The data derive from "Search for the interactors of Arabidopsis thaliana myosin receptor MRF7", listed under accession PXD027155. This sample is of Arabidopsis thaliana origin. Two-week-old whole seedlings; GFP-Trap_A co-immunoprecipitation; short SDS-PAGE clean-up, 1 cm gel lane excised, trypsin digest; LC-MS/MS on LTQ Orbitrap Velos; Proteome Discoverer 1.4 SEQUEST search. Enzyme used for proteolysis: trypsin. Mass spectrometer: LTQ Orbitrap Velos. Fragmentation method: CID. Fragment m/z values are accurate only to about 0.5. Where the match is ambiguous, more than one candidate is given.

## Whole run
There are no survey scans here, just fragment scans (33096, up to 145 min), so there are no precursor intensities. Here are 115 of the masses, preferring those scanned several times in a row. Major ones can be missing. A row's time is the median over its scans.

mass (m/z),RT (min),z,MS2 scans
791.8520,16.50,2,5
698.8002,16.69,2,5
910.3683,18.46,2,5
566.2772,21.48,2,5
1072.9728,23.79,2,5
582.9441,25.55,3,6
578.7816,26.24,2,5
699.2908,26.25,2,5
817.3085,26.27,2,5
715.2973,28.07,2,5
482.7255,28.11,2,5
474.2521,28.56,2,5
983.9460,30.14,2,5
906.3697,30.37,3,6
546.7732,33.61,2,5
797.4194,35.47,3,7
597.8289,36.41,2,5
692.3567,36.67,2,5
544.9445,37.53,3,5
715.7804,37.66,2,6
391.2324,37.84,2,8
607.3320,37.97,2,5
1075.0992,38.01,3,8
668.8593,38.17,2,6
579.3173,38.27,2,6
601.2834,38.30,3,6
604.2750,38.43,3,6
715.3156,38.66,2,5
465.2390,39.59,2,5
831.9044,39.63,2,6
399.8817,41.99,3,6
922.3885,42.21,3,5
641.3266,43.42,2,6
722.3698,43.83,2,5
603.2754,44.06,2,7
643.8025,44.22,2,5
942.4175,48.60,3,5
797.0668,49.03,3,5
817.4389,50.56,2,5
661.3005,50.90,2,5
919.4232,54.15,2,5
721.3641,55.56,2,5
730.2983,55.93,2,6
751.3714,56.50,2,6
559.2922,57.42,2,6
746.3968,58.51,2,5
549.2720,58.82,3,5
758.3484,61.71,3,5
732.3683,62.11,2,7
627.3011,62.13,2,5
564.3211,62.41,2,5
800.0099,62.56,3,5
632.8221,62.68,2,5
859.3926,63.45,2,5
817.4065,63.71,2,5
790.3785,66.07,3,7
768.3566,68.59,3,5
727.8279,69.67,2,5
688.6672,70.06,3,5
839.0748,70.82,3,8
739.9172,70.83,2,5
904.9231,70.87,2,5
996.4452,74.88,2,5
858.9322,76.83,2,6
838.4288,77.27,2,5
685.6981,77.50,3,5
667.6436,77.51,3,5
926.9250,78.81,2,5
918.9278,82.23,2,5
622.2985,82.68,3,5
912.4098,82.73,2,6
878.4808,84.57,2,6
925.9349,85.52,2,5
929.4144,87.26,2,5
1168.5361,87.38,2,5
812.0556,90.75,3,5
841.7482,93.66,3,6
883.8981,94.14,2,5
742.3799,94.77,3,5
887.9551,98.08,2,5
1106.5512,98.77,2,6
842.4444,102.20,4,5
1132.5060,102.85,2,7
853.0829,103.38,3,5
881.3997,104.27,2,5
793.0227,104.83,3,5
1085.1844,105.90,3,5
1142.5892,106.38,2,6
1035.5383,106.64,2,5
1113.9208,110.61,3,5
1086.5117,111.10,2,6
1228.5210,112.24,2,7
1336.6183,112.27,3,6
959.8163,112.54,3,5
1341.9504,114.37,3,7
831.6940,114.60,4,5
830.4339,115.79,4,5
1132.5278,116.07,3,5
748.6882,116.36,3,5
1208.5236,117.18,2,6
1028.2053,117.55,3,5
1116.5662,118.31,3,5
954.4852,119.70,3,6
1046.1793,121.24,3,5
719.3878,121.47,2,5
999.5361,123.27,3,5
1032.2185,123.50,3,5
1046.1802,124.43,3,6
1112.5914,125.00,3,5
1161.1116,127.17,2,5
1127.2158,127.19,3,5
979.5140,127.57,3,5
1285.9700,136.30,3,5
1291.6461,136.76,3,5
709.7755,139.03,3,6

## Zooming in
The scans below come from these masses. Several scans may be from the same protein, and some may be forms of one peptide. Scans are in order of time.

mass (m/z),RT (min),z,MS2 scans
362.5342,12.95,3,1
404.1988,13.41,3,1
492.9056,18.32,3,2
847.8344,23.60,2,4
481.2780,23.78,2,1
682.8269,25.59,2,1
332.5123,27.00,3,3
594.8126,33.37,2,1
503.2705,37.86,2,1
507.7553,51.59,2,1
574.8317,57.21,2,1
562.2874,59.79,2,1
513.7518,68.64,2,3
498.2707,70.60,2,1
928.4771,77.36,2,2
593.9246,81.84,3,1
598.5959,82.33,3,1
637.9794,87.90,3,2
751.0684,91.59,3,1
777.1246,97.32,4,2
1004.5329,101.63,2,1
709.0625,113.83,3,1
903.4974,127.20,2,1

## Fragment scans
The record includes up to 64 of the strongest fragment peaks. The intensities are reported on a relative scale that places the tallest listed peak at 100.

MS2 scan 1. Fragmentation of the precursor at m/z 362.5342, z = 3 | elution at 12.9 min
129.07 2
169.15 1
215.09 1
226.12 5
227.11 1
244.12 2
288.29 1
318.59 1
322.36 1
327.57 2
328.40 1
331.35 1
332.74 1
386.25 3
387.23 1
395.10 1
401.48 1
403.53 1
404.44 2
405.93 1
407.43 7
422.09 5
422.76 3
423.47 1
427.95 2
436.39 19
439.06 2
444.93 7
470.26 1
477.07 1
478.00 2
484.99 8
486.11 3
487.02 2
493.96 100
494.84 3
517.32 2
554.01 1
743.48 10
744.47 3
Identified fragments: {"y3": 404.44, "y6": 743.48, "y7++": 436.39, "y8++": 493.96, "y3-H2O": 386.25, "y8-H2O++": 484.99, "y6 13C": 744.47}
Rank 1: VDKPEIQEK (prob. 99%)

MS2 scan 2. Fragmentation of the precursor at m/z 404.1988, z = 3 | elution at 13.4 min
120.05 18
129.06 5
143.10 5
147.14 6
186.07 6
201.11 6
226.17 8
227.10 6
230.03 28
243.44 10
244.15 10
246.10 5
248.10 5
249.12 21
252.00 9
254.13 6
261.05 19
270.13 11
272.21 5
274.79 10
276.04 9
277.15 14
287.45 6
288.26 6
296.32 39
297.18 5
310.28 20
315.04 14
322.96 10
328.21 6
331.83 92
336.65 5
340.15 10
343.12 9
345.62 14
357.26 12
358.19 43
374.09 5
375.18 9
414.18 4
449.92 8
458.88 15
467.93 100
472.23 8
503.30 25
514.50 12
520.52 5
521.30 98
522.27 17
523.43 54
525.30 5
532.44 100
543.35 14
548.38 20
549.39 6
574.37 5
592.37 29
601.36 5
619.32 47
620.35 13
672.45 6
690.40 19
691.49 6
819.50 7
Identified fragments: {"y1": 147.14, "y4": 521.30, "y5": 592.37, "y9++": 532.44, "b5": 619.32, "b5++": 310.28, "b6": 690.40, "b6++": 345.62, "y4-H2O": 503.30, "b3-H2O": 358.19, "b4-H2O": 472.23, "b5-H2O": 601.36, "b6-H2O++": 336.65, "imm F": 120.05, "y4 13C": 522.27, "b5 13C": 620.35, "b6 13C": 691.49}
Rank 1: FLDNEANM[Oxidation]IK (prob. 98%)

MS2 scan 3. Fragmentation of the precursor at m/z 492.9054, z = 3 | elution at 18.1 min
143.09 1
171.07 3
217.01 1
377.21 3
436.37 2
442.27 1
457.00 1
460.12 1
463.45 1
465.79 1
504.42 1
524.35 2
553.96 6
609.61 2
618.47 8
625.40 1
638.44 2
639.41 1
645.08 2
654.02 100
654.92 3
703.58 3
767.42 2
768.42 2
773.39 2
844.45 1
Identified fragments: nothing assigned
Rank 1: not identified

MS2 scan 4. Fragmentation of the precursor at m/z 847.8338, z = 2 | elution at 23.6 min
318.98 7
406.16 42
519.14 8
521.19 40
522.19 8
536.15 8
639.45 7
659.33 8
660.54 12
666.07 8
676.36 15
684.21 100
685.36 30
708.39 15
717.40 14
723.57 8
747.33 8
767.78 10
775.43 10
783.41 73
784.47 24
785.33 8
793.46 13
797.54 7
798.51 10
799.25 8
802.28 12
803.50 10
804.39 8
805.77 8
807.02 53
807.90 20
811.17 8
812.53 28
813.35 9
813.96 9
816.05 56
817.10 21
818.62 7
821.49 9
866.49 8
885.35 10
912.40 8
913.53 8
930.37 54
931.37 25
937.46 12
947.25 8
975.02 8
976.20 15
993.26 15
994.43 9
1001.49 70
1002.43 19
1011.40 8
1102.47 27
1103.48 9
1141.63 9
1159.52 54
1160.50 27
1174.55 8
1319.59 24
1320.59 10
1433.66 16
Identified fragments: {"y4": 406.16, "y5": 521.19, "y6": 684.21, "y7": 783.41, "y8": 930.37, "y9": 1001.49, "y10": 1102.47, "y11": 1159.52, "y12": 1319.59, "y12++": 660.54, "y13": 1433.66, "y13++": 717.40, "y14++": 767.78, "b4": 536.15, "b9": 1011.40, "b10": 1174.55, "b4-NH3": 519.14, "b6-H2O": 676.36, "b7-H2O": 747.33, "y5 13C": 522.19, "y6 13C": 685.36, "y7 13C": 784.47, "y8 13C": 931.37, "y9 13C": 1002.43, "y10 13C": 1103.48, "y11 13C": 1160.50, "y12 13C": 1320.59}
Rank 1: C[Carbamidomethyl]TNC[Carbamidomethyl]GTAM[Oxidation]VYDSGSR (prob. 99%)

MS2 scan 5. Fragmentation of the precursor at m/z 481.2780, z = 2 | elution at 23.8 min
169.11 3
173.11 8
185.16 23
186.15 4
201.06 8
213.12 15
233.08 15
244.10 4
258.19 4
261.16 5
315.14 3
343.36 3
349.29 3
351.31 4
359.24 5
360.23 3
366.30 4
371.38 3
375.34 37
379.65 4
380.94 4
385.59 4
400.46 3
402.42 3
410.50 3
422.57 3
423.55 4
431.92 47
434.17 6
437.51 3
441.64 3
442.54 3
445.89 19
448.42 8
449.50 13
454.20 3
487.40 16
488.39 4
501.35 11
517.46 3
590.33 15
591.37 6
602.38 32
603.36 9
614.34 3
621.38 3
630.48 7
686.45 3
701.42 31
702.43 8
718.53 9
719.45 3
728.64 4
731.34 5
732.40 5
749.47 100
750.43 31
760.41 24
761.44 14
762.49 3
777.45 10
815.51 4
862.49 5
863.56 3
Identified fragments: {"y3": 400.46, "y4": 487.40, "y5": 602.38, "y6": 749.47, "y6++": 375.34, "y7": 862.49, "y7++": 431.92, "b2": 213.12, "b6": 718.53, "b7": 815.51, "b6-NH3": 701.42, "a2": 185.16, "y4 13C": 488.39, "y5 13C": 603.36, "b6-NH3 13C": 702.43, "b6 13C": 719.45, "y6 13C": 750.43, "y7 13C": 863.56}
Rank 1: VLFDSRPK (prob. 90%)

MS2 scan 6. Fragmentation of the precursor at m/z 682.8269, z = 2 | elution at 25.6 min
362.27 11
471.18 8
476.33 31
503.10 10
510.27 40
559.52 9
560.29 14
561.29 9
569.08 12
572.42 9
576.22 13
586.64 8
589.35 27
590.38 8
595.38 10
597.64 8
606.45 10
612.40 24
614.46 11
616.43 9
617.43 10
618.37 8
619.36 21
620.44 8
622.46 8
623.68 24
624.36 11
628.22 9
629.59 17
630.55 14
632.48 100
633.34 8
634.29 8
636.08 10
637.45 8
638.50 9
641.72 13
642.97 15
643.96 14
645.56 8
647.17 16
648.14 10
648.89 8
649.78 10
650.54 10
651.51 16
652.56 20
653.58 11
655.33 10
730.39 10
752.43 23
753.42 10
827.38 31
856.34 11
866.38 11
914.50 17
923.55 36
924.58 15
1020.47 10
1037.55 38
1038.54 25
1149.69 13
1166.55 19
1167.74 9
Identified fragments: {"y4": 362.27, "y5": 476.33, "y6": 589.35, "y7": 752.43, "y8": 866.38, "y9": 923.55, "y10": 1037.55, "y11": 1166.55, "y12++": 632.48, "y10-NH3": 1020.47, "y10-H2O++": 510.27, "b6-H2O": 595.38, "a5": 471.18, "y6 13C": 590.38, "y7 13C": 753.42, "y9 13C": 924.58, "y10 13C": 1038.54, "y11 13C": 1167.74}
Rank 1: TPENGNYLNGGTK (prob. 99%)

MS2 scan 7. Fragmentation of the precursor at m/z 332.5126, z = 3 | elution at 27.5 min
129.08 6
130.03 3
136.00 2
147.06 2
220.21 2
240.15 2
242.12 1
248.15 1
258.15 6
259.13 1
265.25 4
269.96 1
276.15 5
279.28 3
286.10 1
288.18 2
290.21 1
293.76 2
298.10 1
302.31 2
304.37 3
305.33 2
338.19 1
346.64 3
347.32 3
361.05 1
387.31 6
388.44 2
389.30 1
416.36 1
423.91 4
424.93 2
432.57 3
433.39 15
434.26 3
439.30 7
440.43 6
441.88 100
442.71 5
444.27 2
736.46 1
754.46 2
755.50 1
Identified fragments: {"y1": 147.06, "y2": 276.15, "y3": 439.30, "y5": 754.46, "b4++": 279.28, "y1-H2O": 129.08, "y2-H2O": 258.15, "y5 13C": 755.50}
Rank 1: KLEWYEK (prob. 80%); else something unlisted (prob. 20%)

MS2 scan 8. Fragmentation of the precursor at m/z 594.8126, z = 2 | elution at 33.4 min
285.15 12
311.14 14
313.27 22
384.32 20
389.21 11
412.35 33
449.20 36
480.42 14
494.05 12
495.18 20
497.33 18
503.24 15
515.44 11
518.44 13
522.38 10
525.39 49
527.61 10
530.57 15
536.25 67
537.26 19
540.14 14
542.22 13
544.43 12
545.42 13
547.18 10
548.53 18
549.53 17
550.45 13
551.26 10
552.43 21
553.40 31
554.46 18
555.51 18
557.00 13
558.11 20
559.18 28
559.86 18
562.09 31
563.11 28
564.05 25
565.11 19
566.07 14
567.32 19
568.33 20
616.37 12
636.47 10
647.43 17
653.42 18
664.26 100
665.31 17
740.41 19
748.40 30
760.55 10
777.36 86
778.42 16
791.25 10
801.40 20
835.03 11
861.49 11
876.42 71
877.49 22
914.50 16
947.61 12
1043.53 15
Identified fragments: {"y3": 449.20, "y4": 536.25, "y5": 664.26, "y6": 777.36, "y6++": 389.21, "y7": 876.42, "b4": 313.27, "b5": 412.35, "b6": 525.39, "b7": 653.42, "b8": 740.41, "y9-NH3": 1043.53, "a4": 285.15, "y4 13C": 537.26, "y5 13C": 665.31, "y6 13C": 778.42, "y7 13C": 877.49}
Rank 1: GAAIVLQSNC[Carbamidomethyl]R (prob. 99%)

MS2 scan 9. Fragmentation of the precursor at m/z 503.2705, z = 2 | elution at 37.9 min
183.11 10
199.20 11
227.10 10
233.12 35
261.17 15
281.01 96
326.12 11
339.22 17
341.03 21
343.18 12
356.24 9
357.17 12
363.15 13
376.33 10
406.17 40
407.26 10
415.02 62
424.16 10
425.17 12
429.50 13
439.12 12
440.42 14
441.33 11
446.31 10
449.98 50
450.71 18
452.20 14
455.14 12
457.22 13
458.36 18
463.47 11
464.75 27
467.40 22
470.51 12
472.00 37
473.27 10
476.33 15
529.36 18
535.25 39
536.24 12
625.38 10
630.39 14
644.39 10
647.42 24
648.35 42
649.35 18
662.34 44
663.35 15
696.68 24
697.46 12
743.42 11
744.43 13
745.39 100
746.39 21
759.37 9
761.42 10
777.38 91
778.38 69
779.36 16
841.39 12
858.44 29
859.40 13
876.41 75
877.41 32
Identified fragments: nothing assigned
Rank 1: no confident match

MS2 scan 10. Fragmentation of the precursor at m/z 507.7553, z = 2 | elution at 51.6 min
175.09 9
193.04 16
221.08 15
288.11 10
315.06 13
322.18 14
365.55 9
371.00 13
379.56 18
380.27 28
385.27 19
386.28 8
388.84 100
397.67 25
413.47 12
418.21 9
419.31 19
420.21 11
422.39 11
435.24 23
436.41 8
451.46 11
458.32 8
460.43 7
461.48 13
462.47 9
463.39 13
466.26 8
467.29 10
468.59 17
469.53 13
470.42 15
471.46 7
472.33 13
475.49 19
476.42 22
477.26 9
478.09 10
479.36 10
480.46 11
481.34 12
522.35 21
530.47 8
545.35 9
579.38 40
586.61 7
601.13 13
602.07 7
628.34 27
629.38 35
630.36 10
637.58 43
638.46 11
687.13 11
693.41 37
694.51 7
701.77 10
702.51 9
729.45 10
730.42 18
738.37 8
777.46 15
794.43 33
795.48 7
Identified fragments: {"y1": 175.09, "y2": 288.11, "y3": 435.24, "y4": 522.35, "y5": 579.38, "y6": 693.41, "y7": 794.43, "y8++": 479.36, "b2": 221.08, "b3": 322.18, "y7-NH3": 777.46, "y7-H2O++": 388.84, "b4-H2O": 418.21, "a2": 193.04, "y3 13C": 436.41, "y6 13C": 694.51, "y7 13C": 795.48}
Rank 1: GYTNGSFLR (prob. 99%)

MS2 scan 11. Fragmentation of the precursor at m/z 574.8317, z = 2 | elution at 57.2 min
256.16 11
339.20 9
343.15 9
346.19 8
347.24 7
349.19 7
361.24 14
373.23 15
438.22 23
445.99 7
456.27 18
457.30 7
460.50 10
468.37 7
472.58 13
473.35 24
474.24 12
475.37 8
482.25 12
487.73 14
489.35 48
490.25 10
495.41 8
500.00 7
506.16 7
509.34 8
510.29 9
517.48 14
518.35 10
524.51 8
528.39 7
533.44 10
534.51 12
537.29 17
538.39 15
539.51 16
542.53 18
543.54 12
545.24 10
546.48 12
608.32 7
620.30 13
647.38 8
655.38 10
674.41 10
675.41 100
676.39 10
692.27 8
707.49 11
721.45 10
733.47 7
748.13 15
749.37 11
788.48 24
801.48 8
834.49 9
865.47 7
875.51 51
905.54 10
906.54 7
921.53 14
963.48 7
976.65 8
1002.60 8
Identified fragments: {"y4": 489.35, "y6": 675.41, "y7": 788.48, "y8": 875.51, "y8++": 438.22, "b10": 1002.60, "b3-H2O": 256.16, "b4-H2O": 343.15, "b5-H2O": 456.27, "y3 or b4": 361.24, "b5-H2O 13C": 457.30, "y4 13C": 490.25, "y6 13C": 676.39}
Rank 1: SSVSLVSQTLK (prob. 99%)

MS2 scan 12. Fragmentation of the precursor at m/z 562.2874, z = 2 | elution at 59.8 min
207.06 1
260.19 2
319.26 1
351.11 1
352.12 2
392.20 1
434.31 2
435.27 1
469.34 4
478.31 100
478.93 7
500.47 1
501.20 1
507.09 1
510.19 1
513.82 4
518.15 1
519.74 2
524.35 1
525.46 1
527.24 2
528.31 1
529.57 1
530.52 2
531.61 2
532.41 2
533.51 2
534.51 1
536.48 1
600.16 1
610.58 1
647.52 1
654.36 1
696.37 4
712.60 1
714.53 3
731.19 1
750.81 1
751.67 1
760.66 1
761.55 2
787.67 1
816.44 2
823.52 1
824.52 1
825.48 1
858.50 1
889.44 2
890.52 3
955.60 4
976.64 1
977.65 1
Identified fragments: {"y4": 434.31, "b4": 478.31}
Rank 1: FSENVLDATK (prob. 98%)

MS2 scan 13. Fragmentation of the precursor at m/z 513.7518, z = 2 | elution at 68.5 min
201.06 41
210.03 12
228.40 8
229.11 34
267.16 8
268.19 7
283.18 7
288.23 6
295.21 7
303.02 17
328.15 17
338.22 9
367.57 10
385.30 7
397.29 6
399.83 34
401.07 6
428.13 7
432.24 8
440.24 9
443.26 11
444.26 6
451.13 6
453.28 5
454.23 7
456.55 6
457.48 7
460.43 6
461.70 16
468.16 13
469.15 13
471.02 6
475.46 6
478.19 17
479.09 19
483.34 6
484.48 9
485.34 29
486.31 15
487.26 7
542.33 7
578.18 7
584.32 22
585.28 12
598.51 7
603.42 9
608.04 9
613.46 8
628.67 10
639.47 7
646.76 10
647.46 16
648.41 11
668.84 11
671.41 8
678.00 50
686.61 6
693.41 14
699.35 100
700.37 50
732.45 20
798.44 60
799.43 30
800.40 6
Identified fragments: {"y2": 338.22, "y3": 485.34, "y4": 584.32, "y5": 699.35, "y6": 798.44, "y6++": 399.83, "b2": 229.11, "b3": 328.15, "b4": 443.26, "b5": 542.33, "b6-H2O": 671.41, "a2": 201.06, "y5 13C": 700.37, "y6 13C": 799.43}
Rank 1: DLVDVM[Oxidation]YR (prob. 99%)

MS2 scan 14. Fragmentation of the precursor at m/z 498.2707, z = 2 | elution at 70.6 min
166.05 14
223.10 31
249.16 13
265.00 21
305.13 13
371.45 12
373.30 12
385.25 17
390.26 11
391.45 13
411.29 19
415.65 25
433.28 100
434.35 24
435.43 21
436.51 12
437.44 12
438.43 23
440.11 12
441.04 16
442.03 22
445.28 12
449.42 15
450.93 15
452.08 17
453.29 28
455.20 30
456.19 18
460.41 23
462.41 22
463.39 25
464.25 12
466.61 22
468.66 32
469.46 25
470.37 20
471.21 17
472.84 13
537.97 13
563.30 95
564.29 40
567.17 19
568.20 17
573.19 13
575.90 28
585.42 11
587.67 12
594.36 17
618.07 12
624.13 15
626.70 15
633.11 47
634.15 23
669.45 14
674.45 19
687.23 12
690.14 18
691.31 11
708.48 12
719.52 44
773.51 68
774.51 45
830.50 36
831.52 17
Identified fragments: {"y1": 166.05, "y2": 223.10, "y6": 563.30, "y7": 719.52, "b3": 433.28, "b6": 674.45, "b7": 773.51, "b8": 830.50, "a2": 249.16, "b3 13C": 434.35, "y6 13C": 564.29, "b8 13C": 831.52}
Rank 1: LYRPGSVGF (prob. 99%)

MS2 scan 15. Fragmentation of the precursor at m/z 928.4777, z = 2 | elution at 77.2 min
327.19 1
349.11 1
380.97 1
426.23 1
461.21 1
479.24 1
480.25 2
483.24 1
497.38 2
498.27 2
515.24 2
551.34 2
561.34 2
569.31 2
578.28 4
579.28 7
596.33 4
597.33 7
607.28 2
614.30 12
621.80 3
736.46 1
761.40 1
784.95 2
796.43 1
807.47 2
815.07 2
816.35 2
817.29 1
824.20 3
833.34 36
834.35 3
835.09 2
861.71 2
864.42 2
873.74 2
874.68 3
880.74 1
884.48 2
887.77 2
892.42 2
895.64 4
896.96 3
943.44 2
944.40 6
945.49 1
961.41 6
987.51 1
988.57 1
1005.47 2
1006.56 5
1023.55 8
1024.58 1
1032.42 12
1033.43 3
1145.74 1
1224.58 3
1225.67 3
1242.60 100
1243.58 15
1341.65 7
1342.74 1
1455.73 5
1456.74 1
Identified fragments: {"y6": 607.28, "y8": 833.34, "y9": 961.41, "y10": 1032.42, "y12": 1242.60, "y12++": 621.80, "y13": 1341.65, "y14": 1455.73, "b6": 614.30, "b9": 895.64, "b10": 1023.55, "y9-NH3": 944.40, "y12-H2O": 1224.58, "y12-NH3": 1225.67, "b6-H2O": 596.33, "b6-NH3": 597.33, "b10-NH3": 1006.56, "y8 13C": 834.35, "y9-NH3 13C": 945.49, "b10 13C": 1024.58, "y10 13C": 1033.43, "y12 13C": 1243.58, "y13 13C": 1342.74, "y14 13C": 1456.74}
Rank 1: STVLNVPIAQPENGSSDK (prob. 99%)

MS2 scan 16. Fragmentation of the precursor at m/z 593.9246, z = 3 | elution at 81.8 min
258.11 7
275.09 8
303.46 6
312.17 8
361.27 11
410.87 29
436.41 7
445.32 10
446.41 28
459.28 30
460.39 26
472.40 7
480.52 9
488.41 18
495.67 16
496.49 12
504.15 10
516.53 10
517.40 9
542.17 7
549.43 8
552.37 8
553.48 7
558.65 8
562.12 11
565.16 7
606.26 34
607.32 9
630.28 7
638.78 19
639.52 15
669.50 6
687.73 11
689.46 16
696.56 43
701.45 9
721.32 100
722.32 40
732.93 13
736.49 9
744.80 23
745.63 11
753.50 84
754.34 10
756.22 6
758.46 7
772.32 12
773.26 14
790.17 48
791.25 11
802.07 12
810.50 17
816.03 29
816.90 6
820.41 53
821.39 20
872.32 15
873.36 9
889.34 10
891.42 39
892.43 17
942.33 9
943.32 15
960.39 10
Identified fragments: {"y2": 312.17, "y3": 459.28, "y4": 606.26, "y5": 721.32, "y5++": 361.27, "y6": 820.41, "y6++": 410.87, "y7": 891.42, "y7++": 446.41, "y8++": 495.67, "y11++": 638.78, "y12++": 696.56, "y13++": 753.50, "y14++": 810.50, "b2": 275.09, "b4": 504.15, "b7": 790.17, "b8": 889.34, "b8++": 445.32, "b9": 960.39, "b2-NH3": 258.11, "b9-H2O": 942.33, "y4 13C": 607.32, "y5 13C": 722.32, "b7 13C": 791.25, "y6 13C": 821.39, "y7 13C": 892.43}
Rank 1: C[Carbamidomethyl]NNDNGDVAVDFFHR (prob. 99%)

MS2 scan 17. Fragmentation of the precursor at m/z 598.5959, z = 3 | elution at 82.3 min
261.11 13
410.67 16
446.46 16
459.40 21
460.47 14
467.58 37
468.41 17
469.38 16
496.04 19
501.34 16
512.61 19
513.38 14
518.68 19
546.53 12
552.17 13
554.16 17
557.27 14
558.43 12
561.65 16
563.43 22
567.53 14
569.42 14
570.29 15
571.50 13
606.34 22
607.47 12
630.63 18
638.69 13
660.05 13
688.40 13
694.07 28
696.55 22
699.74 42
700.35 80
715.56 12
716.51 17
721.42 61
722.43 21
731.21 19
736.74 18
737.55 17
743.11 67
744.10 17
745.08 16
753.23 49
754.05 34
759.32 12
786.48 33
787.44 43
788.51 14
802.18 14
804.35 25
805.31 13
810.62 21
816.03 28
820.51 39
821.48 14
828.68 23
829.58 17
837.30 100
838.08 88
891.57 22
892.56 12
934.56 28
Relative to scan 16, this peptide measures about 14.01 Da heavier. Shared peaks include scan 16's y4, y5, y6, y7, y7++, y8++, y12++ and y13++. Shifted by that mass: that scan's b7 to 804.35.
Identified fragments: {"y3": 459.40, "y4": 606.34, "y5": 721.42, "y6": 820.51, "y7": 891.57, "y7++": 446.46, "y8++": 496.04, "y12++": 696.55, "y13++": 753.23, "b7": 804.35, "y14++ or b14++": 810.62, "y4 13C": 607.47, "y5 13C": 722.43, "b7 13C": 805.31, "y6 13C": 821.48, "y7 13C": 892.56}
Rank 1: C[Propionamide]NNDNGDVAVDFFHR (prob. 75%); else something unlisted (prob. 25%)

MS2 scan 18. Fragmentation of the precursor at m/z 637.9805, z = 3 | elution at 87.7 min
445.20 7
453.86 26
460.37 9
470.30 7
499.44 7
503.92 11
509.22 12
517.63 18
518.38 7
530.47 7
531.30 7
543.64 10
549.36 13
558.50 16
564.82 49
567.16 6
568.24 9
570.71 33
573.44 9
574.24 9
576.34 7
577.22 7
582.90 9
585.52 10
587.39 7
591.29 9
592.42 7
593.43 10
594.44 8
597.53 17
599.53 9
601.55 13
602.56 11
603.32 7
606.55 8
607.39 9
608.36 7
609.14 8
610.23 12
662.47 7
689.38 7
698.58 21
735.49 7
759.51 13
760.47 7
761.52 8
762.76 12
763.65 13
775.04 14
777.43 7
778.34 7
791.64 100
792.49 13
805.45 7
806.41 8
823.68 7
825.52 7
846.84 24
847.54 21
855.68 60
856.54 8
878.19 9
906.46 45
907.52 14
Identified fragments: {"y4": 549.36, "y5": 662.47, "y7": 906.46, "y11++": 698.58, "y13++": 791.64, "y14++": 855.68, "y14+++": 570.71, "b7": 777.43, "b9++": 503.92, "y4-H2O": 531.30, "y7 13C": 907.52}
Rank 1: SDQGEM[Oxidation]LTKPFLELC[Carbamidomethyl]K (prob. 99%)

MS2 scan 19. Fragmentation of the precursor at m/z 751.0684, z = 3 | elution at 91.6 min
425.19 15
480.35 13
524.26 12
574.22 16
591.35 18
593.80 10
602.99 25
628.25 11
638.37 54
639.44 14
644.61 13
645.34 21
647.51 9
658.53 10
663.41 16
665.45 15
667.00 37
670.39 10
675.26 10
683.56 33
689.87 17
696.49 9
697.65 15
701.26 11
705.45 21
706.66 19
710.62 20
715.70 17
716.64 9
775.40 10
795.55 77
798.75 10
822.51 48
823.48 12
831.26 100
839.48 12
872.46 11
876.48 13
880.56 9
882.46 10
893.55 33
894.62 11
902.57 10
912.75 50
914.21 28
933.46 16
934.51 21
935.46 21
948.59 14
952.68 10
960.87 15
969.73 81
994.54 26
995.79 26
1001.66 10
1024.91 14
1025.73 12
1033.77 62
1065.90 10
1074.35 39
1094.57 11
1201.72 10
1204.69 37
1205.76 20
Identified fragments: {"y3": 425.19, "y5": 638.37, "y7": 822.51, "y8": 893.55, "y9": 994.54, "y11": 1204.69, "y11++": 602.99, "y12++": 667.00, "y13++": 710.62, "y15++": 795.55, "y16++": 831.26, "y17++": 912.75, "y18++": 969.73, "y19++": 1033.77, "b5": 591.35, "b7": 775.40, "b14++": 715.70, "b18++": 914.21, "b19++": 995.79, "y8-NH3": 876.48, "b6-NH3": 645.34, "y4 or b10++": 524.26, "y5 13C": 639.44, "y7 13C": 823.48, "y8 13C": 894.62, "y11 13C": 1205.76}
Rank 1: NAQNYAIGSKPLTAALNVYSR (prob. 99%)

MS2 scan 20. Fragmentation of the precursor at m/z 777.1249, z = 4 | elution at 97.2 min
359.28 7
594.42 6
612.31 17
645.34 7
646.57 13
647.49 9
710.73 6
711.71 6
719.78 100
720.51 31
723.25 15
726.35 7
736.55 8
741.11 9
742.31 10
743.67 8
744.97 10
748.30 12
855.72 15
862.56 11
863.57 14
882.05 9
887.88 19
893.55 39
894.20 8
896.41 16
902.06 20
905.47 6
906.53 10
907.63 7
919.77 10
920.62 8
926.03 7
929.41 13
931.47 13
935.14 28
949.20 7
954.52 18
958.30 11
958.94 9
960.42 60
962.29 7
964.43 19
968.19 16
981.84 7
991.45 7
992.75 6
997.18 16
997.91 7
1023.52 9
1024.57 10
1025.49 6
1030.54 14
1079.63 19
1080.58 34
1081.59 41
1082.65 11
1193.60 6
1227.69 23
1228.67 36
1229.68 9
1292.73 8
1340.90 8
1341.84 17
Identified fragments: nothing assigned
Rank 1: no confident match

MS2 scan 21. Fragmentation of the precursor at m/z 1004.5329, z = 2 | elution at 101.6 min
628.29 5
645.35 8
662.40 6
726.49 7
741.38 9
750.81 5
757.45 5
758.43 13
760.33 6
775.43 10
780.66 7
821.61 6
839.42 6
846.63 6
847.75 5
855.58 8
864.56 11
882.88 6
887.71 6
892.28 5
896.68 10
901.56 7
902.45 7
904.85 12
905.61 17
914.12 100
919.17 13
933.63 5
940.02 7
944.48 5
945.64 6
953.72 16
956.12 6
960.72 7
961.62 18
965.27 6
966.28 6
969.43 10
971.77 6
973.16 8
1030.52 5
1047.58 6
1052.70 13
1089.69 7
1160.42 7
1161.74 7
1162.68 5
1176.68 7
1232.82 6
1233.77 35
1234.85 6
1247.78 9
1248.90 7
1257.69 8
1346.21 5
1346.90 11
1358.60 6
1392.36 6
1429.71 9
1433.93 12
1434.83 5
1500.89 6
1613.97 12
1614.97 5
Compared with scan 19, this peptide measures about 243.13 Da lighter. The peaks in common include that scan's b7 and b18++. Shifted by that mass: scan 19's y11 to 961.62 (y9 here).
Identified fragments: {"y8": 864.56, "y9": 961.62, "y10": 1089.69, "y11": 1176.68, "y12": 1233.77, "y13": 1346.90, "b6": 662.40, "b7": 775.43, "b10": 1047.58, "b12": 1257.69, "b14": 1429.71, "b15": 1500.89, "b16": 1613.97, "b18++": 914.12, "y8-H2O": 846.63, "y9-NH3": 944.48, "b6-NH3": 645.35, "b7-H2O": 757.45, "b7-NH3": 758.43, "b9-H2O": 901.56, "b10-NH3": 1030.52, "y12 13C": 1234.85, "b16 13C": 1614.97}
Rank 1: NAQNYAIGSKPLTAALNVY (prob. 99%)

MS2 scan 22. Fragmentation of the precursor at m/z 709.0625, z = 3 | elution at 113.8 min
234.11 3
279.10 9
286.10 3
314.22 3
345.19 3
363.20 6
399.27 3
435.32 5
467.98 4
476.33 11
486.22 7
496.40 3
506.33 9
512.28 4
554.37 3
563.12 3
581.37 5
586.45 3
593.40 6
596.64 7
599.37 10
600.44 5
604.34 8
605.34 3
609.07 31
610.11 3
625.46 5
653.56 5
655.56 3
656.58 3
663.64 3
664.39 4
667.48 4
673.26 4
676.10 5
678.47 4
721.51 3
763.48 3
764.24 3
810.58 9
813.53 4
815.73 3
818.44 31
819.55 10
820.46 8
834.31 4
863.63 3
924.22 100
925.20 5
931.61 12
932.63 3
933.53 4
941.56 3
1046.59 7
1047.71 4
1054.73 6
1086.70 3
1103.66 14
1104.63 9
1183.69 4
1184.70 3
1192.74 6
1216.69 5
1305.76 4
Identified fragments: {"y2": 279.10, "y3": 435.32, "y4": 506.33, "y5": 593.40, "y8": 933.53, "y9": 1046.59, "y10++": 581.37, "b5": 496.40, "b6": 625.46, "b11": 1192.74, "b12": 1305.76, "b12++": 653.56, "b15++": 810.58, "b17++": 924.22, "b8-H2O": 818.44, "y9 13C": 1047.71}
Rank 1: VIVAIENPQDIIVQSARPY (prob. 99%)

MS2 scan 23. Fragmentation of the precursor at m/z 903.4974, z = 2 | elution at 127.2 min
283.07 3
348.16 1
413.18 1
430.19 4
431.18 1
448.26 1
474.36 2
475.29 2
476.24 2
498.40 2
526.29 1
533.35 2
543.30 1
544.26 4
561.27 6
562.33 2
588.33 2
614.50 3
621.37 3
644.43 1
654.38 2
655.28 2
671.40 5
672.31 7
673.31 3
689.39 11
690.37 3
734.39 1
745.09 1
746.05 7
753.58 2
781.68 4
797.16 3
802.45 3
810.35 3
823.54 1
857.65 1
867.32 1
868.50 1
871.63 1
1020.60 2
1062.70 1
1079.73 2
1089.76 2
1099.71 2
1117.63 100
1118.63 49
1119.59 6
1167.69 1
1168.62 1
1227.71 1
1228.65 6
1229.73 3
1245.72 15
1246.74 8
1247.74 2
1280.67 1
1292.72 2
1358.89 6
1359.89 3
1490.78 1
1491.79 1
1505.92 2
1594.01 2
Identified fragments: {"y4": 474.36, "y5": 621.37, "y9": 1020.60, "y10": 1117.63, "y11": 1245.72, "y12": 1358.89, "y13++": 753.58, "y14++": 797.16, "b5": 561.27, "b6": 689.39, "y10-H2O": 1099.71, "y11-NH3": 1228.65, "y11-H2O++": 614.50, "b3-H2O": 283.07, "b4-H2O": 430.19, "b5-NH3": 544.26, "b6-H2O": 671.40, "b6-NH3": 672.31, "b5 13C": 562.33, "b6-NH3 13C": 673.31, "b6 13C": 690.37, "y10 13C": 1118.63, "y11-NH3 13C": 1229.73, "y11 13C": 1246.74, "y12 13C": 1359.89}
Rank 1: NVSFLQPDGNIFTIIK (prob. 99%)

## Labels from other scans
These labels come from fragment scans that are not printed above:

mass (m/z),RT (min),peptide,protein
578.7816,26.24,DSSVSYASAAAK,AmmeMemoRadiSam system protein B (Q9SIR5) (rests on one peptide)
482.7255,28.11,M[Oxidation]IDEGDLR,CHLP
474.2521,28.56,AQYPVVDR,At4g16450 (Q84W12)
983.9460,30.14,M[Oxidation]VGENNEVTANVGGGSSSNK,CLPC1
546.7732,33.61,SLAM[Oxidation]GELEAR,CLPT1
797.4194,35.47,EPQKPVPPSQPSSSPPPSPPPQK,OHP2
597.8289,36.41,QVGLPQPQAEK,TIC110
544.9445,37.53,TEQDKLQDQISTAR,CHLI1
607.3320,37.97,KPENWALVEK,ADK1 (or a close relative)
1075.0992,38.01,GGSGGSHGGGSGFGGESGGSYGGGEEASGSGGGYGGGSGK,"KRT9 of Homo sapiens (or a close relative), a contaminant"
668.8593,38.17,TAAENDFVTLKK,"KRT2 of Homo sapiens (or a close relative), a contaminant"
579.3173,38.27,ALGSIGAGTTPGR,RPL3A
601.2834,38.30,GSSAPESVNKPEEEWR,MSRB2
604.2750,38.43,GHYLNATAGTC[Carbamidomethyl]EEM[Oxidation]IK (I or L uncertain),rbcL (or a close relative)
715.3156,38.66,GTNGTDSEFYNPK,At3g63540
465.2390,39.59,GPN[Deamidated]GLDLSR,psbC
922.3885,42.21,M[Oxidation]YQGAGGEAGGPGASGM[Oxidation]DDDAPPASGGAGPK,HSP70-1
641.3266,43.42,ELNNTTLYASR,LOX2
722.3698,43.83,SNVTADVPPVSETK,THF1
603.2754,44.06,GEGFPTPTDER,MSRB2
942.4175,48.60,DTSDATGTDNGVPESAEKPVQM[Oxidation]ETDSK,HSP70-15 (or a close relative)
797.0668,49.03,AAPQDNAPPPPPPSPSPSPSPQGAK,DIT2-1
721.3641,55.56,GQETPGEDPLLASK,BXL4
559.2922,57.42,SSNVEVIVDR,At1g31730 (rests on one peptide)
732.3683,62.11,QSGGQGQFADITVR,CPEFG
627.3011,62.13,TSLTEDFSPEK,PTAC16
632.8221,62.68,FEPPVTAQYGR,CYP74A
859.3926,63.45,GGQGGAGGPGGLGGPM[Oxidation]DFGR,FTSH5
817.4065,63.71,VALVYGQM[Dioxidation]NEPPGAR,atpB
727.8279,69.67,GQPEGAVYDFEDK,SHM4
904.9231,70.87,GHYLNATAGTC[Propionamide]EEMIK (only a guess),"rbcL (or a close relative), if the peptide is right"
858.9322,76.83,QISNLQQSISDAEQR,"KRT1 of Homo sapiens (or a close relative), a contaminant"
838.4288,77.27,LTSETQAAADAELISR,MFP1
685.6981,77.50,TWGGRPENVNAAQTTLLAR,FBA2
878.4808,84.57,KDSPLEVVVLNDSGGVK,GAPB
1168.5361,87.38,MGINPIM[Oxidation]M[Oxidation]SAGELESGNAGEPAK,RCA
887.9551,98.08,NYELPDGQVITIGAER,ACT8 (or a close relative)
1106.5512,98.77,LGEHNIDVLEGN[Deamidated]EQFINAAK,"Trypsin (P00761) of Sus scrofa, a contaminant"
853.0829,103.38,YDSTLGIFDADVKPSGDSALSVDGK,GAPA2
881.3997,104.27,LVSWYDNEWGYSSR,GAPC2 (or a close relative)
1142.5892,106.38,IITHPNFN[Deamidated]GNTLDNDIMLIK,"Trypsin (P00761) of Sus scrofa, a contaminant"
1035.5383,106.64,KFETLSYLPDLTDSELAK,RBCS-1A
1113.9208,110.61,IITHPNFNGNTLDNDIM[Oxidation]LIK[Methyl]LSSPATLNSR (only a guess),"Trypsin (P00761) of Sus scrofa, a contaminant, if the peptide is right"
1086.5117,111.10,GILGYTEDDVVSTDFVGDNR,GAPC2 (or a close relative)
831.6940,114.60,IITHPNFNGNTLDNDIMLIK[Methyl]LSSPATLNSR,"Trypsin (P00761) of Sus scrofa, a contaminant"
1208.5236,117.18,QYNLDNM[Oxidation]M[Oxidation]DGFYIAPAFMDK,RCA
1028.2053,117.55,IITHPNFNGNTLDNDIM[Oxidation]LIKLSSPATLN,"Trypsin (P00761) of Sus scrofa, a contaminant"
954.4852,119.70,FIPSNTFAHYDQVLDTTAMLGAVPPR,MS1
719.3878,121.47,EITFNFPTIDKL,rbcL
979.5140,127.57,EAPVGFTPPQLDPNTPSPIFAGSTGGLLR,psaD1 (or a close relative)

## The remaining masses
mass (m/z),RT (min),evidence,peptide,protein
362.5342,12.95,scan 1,VDKPEIQEK,GLX2-2
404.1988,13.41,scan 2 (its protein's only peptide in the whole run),FLDNEANM[Oxidation]IK,AAA+ ATPase domain-containing protein (A0A178W0M4) (rests on one peptide)
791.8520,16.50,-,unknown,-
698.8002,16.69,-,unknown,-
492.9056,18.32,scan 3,unknown,-
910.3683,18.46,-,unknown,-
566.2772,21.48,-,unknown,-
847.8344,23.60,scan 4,C[Carbamidomethyl]TNC[Carbamidomethyl]GTAM[Oxidation]VYDSGSR,PGRL1A
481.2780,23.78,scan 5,VLFDSRPK,GSTF8
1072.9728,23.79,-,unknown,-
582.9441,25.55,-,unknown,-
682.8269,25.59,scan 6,TPENGNYLNGGTK,XI-K
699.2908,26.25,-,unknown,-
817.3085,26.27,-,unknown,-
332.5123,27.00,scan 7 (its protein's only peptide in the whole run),KLEWYEK (uncertain),"At5g66470, if the peptide is right (rests on one peptide)"
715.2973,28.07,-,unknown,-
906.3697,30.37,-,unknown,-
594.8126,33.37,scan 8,GAAIVLQSNC[Carbamidomethyl]R,XI-K
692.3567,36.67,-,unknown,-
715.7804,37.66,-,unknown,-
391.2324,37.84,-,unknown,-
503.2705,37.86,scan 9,unknown,-
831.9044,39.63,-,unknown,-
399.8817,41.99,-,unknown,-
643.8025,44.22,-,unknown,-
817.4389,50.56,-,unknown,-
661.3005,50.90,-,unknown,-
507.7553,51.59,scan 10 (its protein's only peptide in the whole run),GYTNGSFLR,SDH4 (rests on one peptide)
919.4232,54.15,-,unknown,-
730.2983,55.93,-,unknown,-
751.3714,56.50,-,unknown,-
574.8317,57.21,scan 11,SSVSLVSQTLK,Putative aspartyl protease (Q8L9B3)
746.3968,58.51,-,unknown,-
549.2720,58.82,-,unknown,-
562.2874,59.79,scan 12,FSENVLDATK,OOP (or a close relative)
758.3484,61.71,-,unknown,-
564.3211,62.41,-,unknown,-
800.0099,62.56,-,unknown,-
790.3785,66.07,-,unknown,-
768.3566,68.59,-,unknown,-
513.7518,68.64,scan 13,DLVDVM[Oxidation]YR,PGMP
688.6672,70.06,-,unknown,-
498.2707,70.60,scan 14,LYRPGSVGF,ACLB-1 (or a close relative)
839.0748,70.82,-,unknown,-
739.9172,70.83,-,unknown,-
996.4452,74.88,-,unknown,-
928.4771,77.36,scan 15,STVLNVPIAQPENGSSDK,CLPT1
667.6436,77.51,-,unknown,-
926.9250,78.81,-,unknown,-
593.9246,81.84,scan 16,C[Carbamidomethyl]NNDNGDVAVDFFHR,BGLU23
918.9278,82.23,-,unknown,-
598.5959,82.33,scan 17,C[Propionamide]NNDNGDVAVDFFHR (uncertain),"BGLU23, if the peptide is right"
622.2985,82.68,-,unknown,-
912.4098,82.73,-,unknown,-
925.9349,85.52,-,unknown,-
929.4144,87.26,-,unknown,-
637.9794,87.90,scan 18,SDQGEM[Oxidation]LTKPFLELC[Carbamidomethyl]K,GLTP1
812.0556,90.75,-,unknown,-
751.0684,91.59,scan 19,NAQNYAIGSKPLTAALNVYSR,BGLU23
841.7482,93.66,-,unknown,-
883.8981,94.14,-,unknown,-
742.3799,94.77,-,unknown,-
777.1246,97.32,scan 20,unknown,-
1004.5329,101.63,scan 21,NAQNYAIGSKPLTAALNVY,BGLU23
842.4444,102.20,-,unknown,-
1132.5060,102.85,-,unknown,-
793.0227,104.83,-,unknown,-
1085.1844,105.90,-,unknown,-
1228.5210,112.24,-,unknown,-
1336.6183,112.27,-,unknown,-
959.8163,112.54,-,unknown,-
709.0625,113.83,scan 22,VIVAIENPQDIIVQSARPY,RPSaA
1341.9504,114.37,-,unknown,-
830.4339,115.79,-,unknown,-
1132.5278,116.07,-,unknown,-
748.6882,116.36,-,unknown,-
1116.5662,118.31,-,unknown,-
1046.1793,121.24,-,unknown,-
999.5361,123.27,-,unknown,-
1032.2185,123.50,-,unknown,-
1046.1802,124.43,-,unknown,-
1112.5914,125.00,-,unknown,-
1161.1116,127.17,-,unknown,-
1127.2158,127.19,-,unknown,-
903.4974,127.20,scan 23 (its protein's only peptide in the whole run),NVSFLQPDGNIFTIIK,IRT1 (rests on one peptide)
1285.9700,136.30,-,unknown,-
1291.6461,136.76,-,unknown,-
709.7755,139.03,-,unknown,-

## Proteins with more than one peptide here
- Scans 6 and 8: 2 peptides of Myosin-17 (XI-K, F4K5J1). These scans cover residues 760-770 and 1074-1086 of its 1531 residues.
- Scans 16, 19 and 21: 3 peptides of Beta-glucosidase 23 (BGLU23, Q9SR37). These scans cover residues 80-94 and 376-396 of its 524 residues. Scan 17 may belong here too.